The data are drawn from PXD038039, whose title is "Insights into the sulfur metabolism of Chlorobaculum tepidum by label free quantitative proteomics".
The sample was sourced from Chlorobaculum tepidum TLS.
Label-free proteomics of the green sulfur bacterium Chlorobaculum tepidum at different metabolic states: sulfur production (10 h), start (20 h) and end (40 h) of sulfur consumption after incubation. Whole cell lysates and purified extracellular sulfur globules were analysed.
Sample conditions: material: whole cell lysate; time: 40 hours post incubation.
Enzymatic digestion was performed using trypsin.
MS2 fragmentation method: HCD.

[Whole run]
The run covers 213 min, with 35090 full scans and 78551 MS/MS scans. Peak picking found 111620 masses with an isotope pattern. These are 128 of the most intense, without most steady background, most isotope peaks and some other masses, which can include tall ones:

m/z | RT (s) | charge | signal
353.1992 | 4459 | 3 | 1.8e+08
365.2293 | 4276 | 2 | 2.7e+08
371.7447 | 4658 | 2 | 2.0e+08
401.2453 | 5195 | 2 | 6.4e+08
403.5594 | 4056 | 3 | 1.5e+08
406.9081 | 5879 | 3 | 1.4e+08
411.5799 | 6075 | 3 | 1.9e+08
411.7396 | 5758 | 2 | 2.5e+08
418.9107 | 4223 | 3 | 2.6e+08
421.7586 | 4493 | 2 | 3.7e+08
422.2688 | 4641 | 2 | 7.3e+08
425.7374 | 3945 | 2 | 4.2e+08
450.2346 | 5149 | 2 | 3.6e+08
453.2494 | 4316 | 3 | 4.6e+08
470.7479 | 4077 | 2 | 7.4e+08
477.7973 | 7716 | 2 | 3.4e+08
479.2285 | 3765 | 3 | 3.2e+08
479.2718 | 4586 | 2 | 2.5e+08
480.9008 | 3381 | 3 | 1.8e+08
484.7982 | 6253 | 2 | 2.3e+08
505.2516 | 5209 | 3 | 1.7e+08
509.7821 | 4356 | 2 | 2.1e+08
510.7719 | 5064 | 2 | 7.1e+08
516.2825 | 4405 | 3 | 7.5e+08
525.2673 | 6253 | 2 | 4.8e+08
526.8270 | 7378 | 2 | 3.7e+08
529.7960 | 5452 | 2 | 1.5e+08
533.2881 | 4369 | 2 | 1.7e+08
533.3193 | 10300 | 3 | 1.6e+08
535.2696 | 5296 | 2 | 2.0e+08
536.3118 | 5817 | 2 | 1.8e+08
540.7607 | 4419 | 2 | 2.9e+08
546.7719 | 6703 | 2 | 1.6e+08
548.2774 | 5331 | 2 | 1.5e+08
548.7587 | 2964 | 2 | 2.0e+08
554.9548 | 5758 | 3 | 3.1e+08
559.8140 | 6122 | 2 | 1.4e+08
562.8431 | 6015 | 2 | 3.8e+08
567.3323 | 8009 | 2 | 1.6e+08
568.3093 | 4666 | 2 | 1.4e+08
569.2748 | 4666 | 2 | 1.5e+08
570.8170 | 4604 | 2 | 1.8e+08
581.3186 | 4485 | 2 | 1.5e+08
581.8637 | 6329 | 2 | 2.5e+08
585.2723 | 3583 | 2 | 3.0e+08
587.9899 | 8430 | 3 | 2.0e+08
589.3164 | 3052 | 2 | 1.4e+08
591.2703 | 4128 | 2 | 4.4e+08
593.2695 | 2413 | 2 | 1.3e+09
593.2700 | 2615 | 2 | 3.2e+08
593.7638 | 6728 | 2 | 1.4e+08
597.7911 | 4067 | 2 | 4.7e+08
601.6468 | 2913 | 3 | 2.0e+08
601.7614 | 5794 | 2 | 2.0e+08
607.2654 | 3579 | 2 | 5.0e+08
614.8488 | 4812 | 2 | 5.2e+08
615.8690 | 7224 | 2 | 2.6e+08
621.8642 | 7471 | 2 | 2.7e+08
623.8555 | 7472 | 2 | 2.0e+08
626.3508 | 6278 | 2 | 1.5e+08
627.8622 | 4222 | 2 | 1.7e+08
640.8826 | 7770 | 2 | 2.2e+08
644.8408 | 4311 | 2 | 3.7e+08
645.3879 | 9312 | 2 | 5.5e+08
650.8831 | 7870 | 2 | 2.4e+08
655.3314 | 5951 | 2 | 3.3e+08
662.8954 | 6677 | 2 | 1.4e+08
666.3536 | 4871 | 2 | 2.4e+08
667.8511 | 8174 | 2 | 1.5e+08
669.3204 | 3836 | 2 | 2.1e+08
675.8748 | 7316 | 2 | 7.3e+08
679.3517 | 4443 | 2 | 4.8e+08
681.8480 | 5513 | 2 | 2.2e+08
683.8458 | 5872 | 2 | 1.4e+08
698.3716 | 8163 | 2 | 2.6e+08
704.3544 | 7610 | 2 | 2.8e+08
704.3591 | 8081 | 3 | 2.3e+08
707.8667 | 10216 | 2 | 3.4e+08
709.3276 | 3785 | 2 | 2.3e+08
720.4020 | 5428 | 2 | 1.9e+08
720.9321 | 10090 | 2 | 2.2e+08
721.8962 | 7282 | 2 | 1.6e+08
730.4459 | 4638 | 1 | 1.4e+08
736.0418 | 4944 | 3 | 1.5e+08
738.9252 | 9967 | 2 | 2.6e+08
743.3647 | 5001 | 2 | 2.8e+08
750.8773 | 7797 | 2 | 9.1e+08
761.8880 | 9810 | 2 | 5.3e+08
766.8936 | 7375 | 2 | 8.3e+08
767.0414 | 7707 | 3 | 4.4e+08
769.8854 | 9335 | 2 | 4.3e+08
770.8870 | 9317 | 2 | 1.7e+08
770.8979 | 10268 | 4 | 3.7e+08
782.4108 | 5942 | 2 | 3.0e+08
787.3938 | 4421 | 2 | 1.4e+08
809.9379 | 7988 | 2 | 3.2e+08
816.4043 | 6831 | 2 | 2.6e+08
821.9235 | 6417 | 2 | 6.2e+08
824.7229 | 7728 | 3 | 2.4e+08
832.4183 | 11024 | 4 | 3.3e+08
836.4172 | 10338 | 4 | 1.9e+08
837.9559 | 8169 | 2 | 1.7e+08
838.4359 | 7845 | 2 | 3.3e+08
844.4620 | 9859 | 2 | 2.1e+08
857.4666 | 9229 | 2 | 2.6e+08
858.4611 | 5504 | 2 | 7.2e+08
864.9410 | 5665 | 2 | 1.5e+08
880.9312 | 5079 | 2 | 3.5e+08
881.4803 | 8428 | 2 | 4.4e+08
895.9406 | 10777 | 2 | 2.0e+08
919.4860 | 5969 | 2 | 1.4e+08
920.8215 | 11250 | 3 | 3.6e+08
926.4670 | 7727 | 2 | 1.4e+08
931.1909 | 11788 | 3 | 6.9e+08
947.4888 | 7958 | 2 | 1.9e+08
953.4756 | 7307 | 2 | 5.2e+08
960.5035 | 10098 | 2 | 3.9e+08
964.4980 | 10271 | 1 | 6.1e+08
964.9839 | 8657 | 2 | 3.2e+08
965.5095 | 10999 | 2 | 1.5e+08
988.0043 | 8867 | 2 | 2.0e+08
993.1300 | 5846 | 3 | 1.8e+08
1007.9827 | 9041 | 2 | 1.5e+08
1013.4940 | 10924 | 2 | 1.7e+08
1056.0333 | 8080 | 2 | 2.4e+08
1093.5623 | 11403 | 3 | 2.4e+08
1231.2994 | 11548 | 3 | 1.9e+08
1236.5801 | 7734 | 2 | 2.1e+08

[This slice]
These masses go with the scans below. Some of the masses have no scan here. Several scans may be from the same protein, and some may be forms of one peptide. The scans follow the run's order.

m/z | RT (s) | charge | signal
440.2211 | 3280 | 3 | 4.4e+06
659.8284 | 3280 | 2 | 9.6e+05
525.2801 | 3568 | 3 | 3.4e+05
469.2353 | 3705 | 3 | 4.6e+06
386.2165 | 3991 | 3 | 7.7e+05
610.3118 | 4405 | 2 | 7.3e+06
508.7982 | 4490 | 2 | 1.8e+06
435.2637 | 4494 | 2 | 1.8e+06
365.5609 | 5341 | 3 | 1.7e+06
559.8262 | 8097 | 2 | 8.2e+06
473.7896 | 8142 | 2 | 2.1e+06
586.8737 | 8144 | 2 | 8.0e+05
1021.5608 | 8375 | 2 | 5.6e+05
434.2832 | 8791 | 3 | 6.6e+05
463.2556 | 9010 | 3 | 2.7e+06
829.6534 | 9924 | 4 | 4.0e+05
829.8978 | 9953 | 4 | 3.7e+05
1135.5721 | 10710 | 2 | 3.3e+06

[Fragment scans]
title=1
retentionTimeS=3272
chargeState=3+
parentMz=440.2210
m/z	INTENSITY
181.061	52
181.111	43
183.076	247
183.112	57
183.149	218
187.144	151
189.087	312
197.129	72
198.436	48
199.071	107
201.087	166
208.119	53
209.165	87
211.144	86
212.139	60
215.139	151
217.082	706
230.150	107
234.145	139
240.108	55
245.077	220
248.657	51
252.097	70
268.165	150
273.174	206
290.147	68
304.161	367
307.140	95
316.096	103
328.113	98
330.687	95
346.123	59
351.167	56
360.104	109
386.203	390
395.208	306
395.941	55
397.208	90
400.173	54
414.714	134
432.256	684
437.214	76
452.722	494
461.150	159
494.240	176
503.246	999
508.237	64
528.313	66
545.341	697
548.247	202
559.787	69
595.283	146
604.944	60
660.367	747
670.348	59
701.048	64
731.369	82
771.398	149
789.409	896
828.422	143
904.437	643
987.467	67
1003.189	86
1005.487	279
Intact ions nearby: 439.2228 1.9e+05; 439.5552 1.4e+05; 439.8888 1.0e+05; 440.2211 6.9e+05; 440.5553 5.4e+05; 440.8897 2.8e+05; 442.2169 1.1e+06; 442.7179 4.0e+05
Possible identities:
1) EAITDEDLKER	very strong
Protein: Ribonuclease R (rnr, Q8KF23)
Peaks accounted for:
y8++	503.246
y6	789.409
y5	660.367
internal-TD	217.082
y4	545.341
y3	432.256
y7	904.437
y7++	452.722
y6-H2O++	386.203
y2	304.161
internal-TD-CO	189.087
y6++	395.208
y8	1005.487
b2-H2O	183.076
internal-DE	245.077
y4++	273.174
y8-H2O++	494.240
b2	201.087
internal-TDED	461.150
internal-IT	215.139
internal-IT-CO	187.144
y6-H2O	771.398
internal-DED	360.104
internal-TD-H2O	199.071
internal-TDE-H2O	328.113
y5++	330.687
b4-H2O	397.208
internal-IT-H2O	197.129
y9++	559.787
y8-H2O	987.467
y4-NH3	528.313
internal-TDE	346.123
y3-NH3++	208.119

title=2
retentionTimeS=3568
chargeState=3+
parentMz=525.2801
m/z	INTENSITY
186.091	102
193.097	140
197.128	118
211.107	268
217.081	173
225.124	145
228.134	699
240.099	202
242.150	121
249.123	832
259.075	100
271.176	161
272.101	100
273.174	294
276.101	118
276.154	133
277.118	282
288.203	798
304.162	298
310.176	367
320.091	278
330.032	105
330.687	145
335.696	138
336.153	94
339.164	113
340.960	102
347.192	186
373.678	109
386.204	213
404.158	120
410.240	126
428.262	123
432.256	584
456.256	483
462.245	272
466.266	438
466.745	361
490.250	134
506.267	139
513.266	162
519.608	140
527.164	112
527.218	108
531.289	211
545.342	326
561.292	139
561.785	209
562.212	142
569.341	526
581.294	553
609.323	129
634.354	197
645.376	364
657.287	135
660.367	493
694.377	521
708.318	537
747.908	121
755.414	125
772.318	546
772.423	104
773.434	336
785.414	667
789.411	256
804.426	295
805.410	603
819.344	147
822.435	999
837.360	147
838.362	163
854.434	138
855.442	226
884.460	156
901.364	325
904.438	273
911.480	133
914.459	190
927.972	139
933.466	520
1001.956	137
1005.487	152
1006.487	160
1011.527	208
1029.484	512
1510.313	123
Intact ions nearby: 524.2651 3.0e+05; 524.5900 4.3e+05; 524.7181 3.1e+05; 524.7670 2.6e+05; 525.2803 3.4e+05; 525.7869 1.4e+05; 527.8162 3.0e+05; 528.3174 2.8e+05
Compared with scan 1, this peptide measures about 255.18 Da heavier. Recurring here: that scan's y3, y4, y4++, y5, y5++, y6, y7 and y8. Moved by the same mass: that scan's b2 to 456.256 (b4 here).
Possible identities:
1) VREAITDEDLKER	very strong
Protein: Ribonuclease R (rnr, Q8KF23)
Peaks accounted for:
b7	785.414
y3	432.256
b5	569.341
b9	1029.484
y5	660.367
b4	456.256
y4	545.342
y2	304.162
y4++	273.174
y7	904.438
y6	789.411
y6-H2O++	386.204
b8	914.459
y8 isotope	1006.487
y8	1005.487
y5++	330.687
b6++	335.696
a4	428.262
Further peaks fit a co-eluting peptide: FEDYM(ox)AEK, 2+, precursor 524.72. Ions: y2 276.154, b2 277.118, y3 347.192, y5 657.287, y6 772.318, y7 901.364

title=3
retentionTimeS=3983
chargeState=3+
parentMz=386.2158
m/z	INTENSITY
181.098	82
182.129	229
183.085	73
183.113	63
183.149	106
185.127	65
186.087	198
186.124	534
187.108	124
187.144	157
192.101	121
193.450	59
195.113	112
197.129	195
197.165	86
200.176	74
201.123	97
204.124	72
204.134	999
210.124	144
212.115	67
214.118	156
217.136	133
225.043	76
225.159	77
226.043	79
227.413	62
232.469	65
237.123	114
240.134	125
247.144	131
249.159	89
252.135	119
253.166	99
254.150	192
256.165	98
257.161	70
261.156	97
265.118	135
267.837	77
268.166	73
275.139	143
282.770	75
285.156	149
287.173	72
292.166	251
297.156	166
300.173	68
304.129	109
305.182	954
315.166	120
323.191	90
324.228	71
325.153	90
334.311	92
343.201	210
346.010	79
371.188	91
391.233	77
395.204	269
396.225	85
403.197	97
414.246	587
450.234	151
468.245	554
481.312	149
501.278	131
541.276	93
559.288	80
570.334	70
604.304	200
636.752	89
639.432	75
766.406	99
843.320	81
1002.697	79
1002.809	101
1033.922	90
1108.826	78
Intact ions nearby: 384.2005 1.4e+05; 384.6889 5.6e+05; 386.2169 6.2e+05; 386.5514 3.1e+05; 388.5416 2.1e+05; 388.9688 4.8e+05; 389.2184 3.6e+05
Possible identities:
1) YKVGQIYTGK	very strong
Protein: Ribonuclease R (rnr, Q8KF23)
Peaks accounted for:
y2	204.134
y3	305.182
y4	468.245
y2-H2O	186.124
b2	292.166
y4-H2O	450.234
internal-VGQ	285.156
b2-NH3	275.139
y2-NH3	187.108
y7	766.406
b5-NH3	559.288
b3	391.233
y3-H2O	287.173

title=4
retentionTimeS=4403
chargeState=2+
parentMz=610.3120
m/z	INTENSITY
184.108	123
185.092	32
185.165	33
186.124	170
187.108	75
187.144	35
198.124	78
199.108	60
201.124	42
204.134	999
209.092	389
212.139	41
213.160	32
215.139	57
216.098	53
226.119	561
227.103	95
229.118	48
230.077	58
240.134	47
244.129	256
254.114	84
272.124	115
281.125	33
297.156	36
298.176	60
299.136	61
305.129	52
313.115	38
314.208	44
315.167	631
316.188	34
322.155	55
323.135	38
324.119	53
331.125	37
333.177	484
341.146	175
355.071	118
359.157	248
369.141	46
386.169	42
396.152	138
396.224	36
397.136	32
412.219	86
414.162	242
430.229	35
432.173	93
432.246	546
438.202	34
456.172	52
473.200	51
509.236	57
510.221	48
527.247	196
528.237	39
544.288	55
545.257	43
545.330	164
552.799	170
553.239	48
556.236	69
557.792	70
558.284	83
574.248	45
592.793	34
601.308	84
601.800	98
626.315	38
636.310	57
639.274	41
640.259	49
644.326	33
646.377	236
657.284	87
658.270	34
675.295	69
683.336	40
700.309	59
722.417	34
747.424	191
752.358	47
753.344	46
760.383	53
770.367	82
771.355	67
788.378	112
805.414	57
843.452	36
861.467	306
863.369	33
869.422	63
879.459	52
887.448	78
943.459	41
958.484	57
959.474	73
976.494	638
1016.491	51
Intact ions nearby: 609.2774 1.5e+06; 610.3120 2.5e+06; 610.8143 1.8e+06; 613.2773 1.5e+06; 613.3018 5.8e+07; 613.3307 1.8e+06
Possible identities: no confident match

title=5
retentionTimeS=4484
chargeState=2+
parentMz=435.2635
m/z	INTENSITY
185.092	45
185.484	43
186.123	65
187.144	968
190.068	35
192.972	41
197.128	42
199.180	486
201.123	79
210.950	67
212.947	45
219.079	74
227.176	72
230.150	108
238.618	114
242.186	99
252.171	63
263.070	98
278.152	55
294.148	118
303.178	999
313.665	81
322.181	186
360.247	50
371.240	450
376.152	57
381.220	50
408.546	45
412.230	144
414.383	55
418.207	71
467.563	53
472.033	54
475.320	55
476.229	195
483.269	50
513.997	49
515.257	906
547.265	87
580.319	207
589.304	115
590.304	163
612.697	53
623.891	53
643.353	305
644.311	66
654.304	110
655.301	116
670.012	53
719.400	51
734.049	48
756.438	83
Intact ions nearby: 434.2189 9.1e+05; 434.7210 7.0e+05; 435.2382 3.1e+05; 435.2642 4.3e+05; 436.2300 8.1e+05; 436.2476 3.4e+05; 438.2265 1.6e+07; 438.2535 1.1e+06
Possible identities:
1) LLKPDQR	very strong
Protein: Ribonuclease R (rnr, Q8KF23)
Peaks accounted for:
y2	303.178
y4	515.257
a2	199.180
y5	643.353
y5++	322.181
internal-LK	242.186
y6	756.438
y5-NH3++	313.665
b2	227.176
y3	418.207

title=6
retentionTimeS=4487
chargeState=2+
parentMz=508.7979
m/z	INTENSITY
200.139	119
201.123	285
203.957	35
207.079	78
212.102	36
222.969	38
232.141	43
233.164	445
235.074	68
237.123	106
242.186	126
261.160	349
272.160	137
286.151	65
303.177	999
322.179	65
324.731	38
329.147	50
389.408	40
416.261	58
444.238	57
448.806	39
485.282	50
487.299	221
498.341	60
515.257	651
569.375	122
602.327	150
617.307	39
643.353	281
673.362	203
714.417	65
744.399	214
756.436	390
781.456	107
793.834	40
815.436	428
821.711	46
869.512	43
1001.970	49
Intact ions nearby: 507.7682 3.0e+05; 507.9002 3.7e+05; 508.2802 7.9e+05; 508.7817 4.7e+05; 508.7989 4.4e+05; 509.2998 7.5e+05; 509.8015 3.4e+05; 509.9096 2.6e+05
Relative to scan 5, the neutral mass is about 147.07 Da heavier. Recurring here: that scan's y2, y4, y5, y5++ and y6.
Possible identities:
1) FLLKPDQR	very strong
Protein: Ribonuclease R (rnr, Q8KF23)
Peaks accounted for:
y2	303.177
y4	515.257
a2	233.164
y6	756.436
b2	261.160
y5	643.353
internal-LK	242.186
y2-NH3	286.151
b6	714.417
y5++	322.179
y7	869.512
Further peaks fit a co-eluting peptide: SLAAADAIAGR, 2+, precursor 508.28. Ions: b2 201.123, y2 232.141, b3 272.160, y4 416.261, y5 487.299, y6 602.327, y7 673.362, y8 744.399, y9 815.436

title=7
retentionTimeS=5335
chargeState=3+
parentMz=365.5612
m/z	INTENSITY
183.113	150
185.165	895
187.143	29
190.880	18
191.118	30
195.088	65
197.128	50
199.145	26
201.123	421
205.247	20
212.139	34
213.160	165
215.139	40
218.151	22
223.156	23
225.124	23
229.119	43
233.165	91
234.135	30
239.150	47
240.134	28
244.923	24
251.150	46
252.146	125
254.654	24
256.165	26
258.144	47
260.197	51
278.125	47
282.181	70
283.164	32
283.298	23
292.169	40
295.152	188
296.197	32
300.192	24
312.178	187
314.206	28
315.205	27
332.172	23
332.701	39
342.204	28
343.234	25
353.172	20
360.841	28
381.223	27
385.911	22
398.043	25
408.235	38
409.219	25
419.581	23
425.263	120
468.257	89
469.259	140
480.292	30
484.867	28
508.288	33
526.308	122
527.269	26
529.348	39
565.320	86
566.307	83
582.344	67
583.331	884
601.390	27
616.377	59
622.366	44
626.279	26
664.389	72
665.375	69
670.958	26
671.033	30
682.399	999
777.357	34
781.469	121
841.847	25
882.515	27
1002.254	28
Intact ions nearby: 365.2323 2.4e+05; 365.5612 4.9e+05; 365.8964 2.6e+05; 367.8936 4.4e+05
Possible identities:
1) LVTVVGTLHR	very strong
Protein: Ribonuclease R (rnr, Q8KF23)
Peaks accounted for:
y6	682.399
a2	185.165
y5	583.331
internal-VT	201.123
y2-NH3	295.152
y2	312.178
b2	213.160
internal-VT-H2O	183.113
y4	526.308
y7	781.469
y3	425.263
y5-H2O	565.320
y5-NH3	566.307
y6-H2O	664.389
internal-VTV-H2O	282.181
y6-NH3	665.375
internal-TL-H2O	197.128
internal-VGT	258.144
internal-LH	251.150
y5++	292.169
internal-TL	215.139
y6-H2O++	332.701
y3-NH3	408.235
b3-H2O	296.197
y5-H2O++	283.164
internal-TL-CO	187.143
b3	314.206
internal-VGT-H2O	240.134
y8	882.515
internal-VVG	256.165
internal-VV	199.145
internal-GTLH	409.219
y4-H2O++	254.654
internal-VTV	300.192
internal-LH-CO	223.156

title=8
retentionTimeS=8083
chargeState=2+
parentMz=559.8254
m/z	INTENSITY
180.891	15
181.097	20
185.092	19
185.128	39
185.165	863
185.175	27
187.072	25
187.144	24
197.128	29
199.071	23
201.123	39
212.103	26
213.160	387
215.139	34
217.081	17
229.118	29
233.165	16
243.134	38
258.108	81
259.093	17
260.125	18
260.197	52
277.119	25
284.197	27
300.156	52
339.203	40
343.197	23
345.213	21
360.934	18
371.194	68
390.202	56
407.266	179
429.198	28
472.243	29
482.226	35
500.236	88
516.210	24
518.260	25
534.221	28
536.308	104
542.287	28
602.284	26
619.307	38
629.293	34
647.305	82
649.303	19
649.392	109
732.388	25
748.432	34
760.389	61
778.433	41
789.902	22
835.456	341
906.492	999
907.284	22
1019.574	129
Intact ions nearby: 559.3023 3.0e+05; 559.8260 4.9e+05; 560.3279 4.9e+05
Possible identities:
1) VLAGELEFLK	very strong
Protein: Ribonuclease R (rnr, Q8KF23)
Peaks accounted for:
y8	906.492
a2	185.165
b2	213.160
y7	835.456
y3	407.266
y9	1019.574
y5	649.392
y4	536.308
internal-AGE	258.108
internal-LAGE	371.194
internal-LEF	390.202
internal-GEL	300.156
y2	260.197
y6	778.433
internal-LA	185.128
internal-EL	243.134
internal-EL-CO	215.139
internal-GELE	429.198
b3	284.197
internal-GE	187.072
internal-EF	277.119

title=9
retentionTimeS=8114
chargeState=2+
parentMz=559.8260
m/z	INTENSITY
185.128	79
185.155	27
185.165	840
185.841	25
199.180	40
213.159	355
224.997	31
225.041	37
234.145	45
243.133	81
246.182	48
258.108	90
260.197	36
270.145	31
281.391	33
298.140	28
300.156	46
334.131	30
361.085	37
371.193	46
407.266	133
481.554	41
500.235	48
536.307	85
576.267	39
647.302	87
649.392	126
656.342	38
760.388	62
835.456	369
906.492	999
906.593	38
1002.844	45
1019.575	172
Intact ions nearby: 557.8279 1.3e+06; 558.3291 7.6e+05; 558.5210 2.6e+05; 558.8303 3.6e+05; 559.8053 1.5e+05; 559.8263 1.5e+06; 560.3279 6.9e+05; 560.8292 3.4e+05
Same precursor as scan 8. Recurring here: scan 8's b2, y2, y3, y4, y5, y7, y8 and y9.
Possible identities:
1) VLAGELEFLK	very strong
Protein: Ribonuclease R (rnr, Q8KF23)
Peaks accounted for:
y8	906.492
a2	185.165
y7	835.456
b2	213.159
y9	1019.575
y3	407.266
y5	649.392
internal-AGE	258.108
y4	536.307
internal-EL	243.133
internal-LA	185.128
internal-LAGE	371.193
internal-GEL	300.156
y2	260.197

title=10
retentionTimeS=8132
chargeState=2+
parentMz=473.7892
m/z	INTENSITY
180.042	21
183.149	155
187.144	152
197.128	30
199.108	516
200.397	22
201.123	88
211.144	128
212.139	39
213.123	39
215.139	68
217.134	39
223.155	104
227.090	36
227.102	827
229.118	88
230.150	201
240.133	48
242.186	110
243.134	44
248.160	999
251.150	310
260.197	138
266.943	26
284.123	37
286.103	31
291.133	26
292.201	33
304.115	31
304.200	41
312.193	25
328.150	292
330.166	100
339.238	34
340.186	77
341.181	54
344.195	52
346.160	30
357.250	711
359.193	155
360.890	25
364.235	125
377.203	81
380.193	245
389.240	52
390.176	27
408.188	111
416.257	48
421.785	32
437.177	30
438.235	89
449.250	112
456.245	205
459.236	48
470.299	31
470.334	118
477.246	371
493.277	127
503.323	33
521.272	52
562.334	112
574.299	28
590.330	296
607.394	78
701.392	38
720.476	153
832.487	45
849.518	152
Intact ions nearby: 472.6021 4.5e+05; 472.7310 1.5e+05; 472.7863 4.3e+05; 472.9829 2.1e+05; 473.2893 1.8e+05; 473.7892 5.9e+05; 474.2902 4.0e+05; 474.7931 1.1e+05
Possible identities:
1) PEIHIPLK	very strong
Protein: Ribonuclease R (rnr, Q8KF23)
Peaks accounted for:
b2	227.102
y3	357.250
a2	199.108
b4	477.246
internal-IH	251.150
b5	590.330
internal-EIH	380.193
internal-IP-CO	183.149
y6	720.476
y7	849.518
y2	260.197
internal-IP	211.144
internal-EIHI	493.277
internal-IHI	364.235
y4	470.334
a4	449.250
a5	562.334
y2-H2O	242.186
internal-IH-CO	223.155
y5	607.394
b3	340.186
internal-EI-CO	215.139
b6++	344.195
y7-H2O++	416.257
b4-H2O	459.236
y7-NH3	832.487
internal-EI	243.134
y5++	304.200
y3-H2O	339.238
a3	312.193

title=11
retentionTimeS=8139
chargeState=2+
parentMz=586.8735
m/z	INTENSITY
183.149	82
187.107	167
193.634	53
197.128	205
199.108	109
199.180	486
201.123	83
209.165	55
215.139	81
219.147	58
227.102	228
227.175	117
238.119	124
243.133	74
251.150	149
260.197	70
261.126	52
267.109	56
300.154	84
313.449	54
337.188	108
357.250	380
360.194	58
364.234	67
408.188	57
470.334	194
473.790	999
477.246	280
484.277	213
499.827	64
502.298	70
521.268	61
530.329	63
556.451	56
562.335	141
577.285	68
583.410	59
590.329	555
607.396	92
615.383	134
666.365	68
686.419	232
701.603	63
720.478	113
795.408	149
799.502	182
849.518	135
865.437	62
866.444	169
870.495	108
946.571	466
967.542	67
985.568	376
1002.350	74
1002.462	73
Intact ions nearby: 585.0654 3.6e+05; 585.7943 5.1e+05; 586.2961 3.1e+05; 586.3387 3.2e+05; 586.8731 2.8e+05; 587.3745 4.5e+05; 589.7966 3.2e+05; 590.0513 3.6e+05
Compared with scan 10, this peptide measures about 226.17 Da heavier. Shared peaks include that scan's y2, y3, y4, y5, y6 and y7.
Possible identities:
1) ILPEIHIPLK	very strong
Protein: Ribonuclease R (rnr, Q8KF23)
Peaks accounted for:
y8++	473.790
internal-PEIHI	590.329
a2	199.180
y8	946.571
y3	357.250
internal-PEIH	477.246
y4	470.334
y7	849.518
b2	227.175
y6	720.478
y5	607.396
y2	260.197
internal-IHI	364.234
y9++	530.329
b2-H2O	209.165
Further peaks fit a co-eluting peptide: SVGELALVLDR, 2+, precursor 586.34. Ions: b2 187.107, y4 502.298, y5 615.383, y6 686.419, y7 799.502, y9 985.568

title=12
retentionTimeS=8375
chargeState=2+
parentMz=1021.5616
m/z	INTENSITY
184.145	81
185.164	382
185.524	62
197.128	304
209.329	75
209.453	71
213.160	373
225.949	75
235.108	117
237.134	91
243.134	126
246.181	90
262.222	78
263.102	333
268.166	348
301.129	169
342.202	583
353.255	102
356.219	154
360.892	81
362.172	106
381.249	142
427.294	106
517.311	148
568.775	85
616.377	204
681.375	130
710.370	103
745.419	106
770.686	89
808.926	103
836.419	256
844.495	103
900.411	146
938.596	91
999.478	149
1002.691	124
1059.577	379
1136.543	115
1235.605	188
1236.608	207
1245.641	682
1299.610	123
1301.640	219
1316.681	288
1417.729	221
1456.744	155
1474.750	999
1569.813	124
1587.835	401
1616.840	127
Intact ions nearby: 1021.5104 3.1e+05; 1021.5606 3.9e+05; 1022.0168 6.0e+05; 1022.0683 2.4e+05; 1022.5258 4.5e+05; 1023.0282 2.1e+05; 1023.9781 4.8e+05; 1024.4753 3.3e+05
Possible identities:
1) VIEILGTAGESQVEVSAIAR	very strong
Protein: Ribonuclease R (rnr, Q8KF23)
Peaks accounted for:
y15	1474.750
y12	1245.641
b3	342.202
y16	1587.835
a2	185.164
y10	1059.577
b2	213.160
y13	1316.681
y14	1417.729
y6	616.377
y15-H2O	1456.744
internal-IEI	356.219
y5	517.311
internal-IE	243.134
y16-H2O	1569.813
y7	745.419
y8	844.495

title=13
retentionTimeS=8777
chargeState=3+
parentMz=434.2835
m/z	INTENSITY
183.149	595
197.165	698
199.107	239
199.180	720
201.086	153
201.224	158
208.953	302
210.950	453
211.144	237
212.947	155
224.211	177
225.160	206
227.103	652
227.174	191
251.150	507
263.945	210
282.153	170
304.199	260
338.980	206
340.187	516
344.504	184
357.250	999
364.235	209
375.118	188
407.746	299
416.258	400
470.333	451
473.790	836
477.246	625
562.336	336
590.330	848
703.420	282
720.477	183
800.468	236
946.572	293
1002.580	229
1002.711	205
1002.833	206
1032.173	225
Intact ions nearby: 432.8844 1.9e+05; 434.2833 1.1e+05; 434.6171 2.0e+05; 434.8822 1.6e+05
Against scan 11, this peptide measures about 128.10 Da heavier. The peaks in common include scan 11's y3, y4, y6, y8 and y8++.
Possible identities:
1) KILPEIHIPLK	very strong
Protein: Ribonuclease R (rnr, Q8KF23)
Peaks accounted for:
y3	357.250
internal-PEIHI	590.330
y8++	473.790
internal-PEIH	477.246
internal-LPE	340.187
y4	470.333
b7++	416.258
b7-NH3++	407.746
y8	946.572
y5++	304.199
internal-IHI	364.235
b2-NH3	225.160
y6	720.477

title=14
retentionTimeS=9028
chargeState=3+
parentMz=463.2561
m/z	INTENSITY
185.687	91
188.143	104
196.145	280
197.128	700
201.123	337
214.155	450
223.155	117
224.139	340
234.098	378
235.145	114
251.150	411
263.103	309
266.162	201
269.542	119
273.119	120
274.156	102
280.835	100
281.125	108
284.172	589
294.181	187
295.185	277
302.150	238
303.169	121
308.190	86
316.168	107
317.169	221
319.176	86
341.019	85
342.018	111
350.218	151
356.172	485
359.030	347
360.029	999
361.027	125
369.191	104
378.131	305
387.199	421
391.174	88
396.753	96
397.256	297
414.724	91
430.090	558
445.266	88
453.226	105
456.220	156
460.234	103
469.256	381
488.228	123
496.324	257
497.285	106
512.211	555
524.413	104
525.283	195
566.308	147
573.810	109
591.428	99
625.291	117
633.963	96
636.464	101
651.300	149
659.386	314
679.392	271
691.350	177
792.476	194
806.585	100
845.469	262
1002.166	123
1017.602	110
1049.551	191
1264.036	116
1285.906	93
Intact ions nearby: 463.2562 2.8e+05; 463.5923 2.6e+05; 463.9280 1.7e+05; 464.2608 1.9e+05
Possible identities:
1) QLPGFWYVLHK	very strong
Protein: Ribonuclease R (rnr, Q8KF23)
Peaks accounted for:
y2	284.172
a2	214.155
b2-H2O	224.139
y5	659.386
y3	397.256
y6	845.469
y4	496.324
y2-H2O	266.162
y8++	525.283
y8	1049.551
y9++	573.810
y6-NH3++	414.724

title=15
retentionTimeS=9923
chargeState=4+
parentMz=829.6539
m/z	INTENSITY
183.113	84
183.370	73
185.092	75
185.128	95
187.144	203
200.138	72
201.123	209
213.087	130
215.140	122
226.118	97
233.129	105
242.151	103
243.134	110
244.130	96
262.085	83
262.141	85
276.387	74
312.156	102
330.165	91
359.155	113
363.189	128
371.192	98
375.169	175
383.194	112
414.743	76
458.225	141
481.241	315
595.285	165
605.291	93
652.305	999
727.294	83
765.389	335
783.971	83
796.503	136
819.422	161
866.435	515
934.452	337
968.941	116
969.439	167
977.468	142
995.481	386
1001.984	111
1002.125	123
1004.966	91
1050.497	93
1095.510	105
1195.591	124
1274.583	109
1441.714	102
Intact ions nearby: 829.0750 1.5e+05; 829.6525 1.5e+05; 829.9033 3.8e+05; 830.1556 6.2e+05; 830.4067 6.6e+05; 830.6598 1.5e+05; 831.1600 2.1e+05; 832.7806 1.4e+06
Possible identities:
1) DKDVFTIDPVDAKDFDDALSIETLGNGGGYK	strong
Protein: Ribonuclease R (rnr, Q8KF23)
Peaks accounted for:
y7	652.305
y9	866.435
y10	995.481
b8	934.452
y8	765.389
y5	481.241
internal-LS	201.123
internal-TI-CO	187.144
b17++ isotope	969.439
y6	595.285
b7	819.422
y10-H2O	977.468
b4	458.225
internal-DP	213.087
y12	1195.591
internal-TI	215.140
b17++	968.941
b3	359.155
y8++	383.194
internal-IE	243.134
b20-H2O++	1095.510
internal-DPV	312.156
b2-H2O	226.118
b2	244.130
internal-AL	185.128
b5	605.291
internal-TID	330.165
internal-LS-H2O	183.113
internal-DP-CO	185.092
internal-AK	200.138

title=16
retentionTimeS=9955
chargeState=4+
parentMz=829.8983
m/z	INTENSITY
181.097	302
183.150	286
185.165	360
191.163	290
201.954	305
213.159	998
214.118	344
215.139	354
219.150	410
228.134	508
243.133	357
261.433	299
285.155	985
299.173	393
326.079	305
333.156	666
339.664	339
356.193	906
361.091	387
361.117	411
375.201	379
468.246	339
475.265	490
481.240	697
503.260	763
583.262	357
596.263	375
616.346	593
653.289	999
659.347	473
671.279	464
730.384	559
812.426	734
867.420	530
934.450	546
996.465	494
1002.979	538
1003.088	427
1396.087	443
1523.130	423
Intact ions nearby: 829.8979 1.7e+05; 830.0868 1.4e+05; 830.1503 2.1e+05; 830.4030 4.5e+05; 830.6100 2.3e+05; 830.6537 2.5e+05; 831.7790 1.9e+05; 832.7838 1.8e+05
Relative to scan 15, the neutral mass is about 0.98 Da heavier. Shared peaks include scan 15's b8 and y5. Moved by the same mass: scan 15's y6 to 596.263, y7 to 653.289, y9 to 867.420, y10 to 996.465.
Possible identities:
1) DKDVFTIDPVDAKDFDDALSIETLGN(deam)GGGYK	weak
Protein: Ribonuclease R (rnr, Q8KF23), if the peptide is right
Peaks accounted for:
y7	653.289
y5	481.240
b8	934.450
y9	867.420
y10	996.465
y6	596.263

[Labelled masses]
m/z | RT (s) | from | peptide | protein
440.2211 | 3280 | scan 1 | EAITDEDLKER | rnr
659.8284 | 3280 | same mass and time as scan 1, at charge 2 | EAITDEDLKER | rnr
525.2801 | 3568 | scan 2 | VREAITDEDLKER | rnr
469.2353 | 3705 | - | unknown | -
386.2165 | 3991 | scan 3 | YKVGQIYTGK | rnr
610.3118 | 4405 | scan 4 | unknown | -
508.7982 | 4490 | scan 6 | FLLKPDQR | rnr
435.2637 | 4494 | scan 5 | LLKPDQR | rnr
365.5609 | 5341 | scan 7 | LVTVVGTLHR | rnr
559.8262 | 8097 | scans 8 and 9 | VLAGELEFLK | rnr
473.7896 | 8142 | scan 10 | PEIHIPLK | rnr
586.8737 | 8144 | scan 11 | ILPEIHIPLK | rnr
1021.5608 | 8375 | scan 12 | VIEILGTAGESQVEVSAIAR | rnr
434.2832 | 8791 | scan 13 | KILPEIHIPLK | rnr
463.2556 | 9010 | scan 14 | QLPGFWYVLHK | rnr
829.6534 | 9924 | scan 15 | DKDVFTIDPVDAKDFDDALSIETLGNGGGYK | rnr
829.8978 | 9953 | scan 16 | DKDVFTIDPVDAKDFDDALSIETLGN(deam)GGGYK (uncertain) | rnr, if the peptide is right
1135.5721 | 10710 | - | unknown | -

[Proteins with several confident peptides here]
- Scans 1, 2, 3, 5, 6, 7, 8, 9, 10, 11, 12, 13, 14 and 15: 13 peptides of Ribonuclease R (rnr, Q8KF23). These scans cover residues 8-18, 61-70, 139-148, 153-171, 182-191, 199-218, 237-249 and 254-284 of its 720 residues. Scan 16 may belong here too.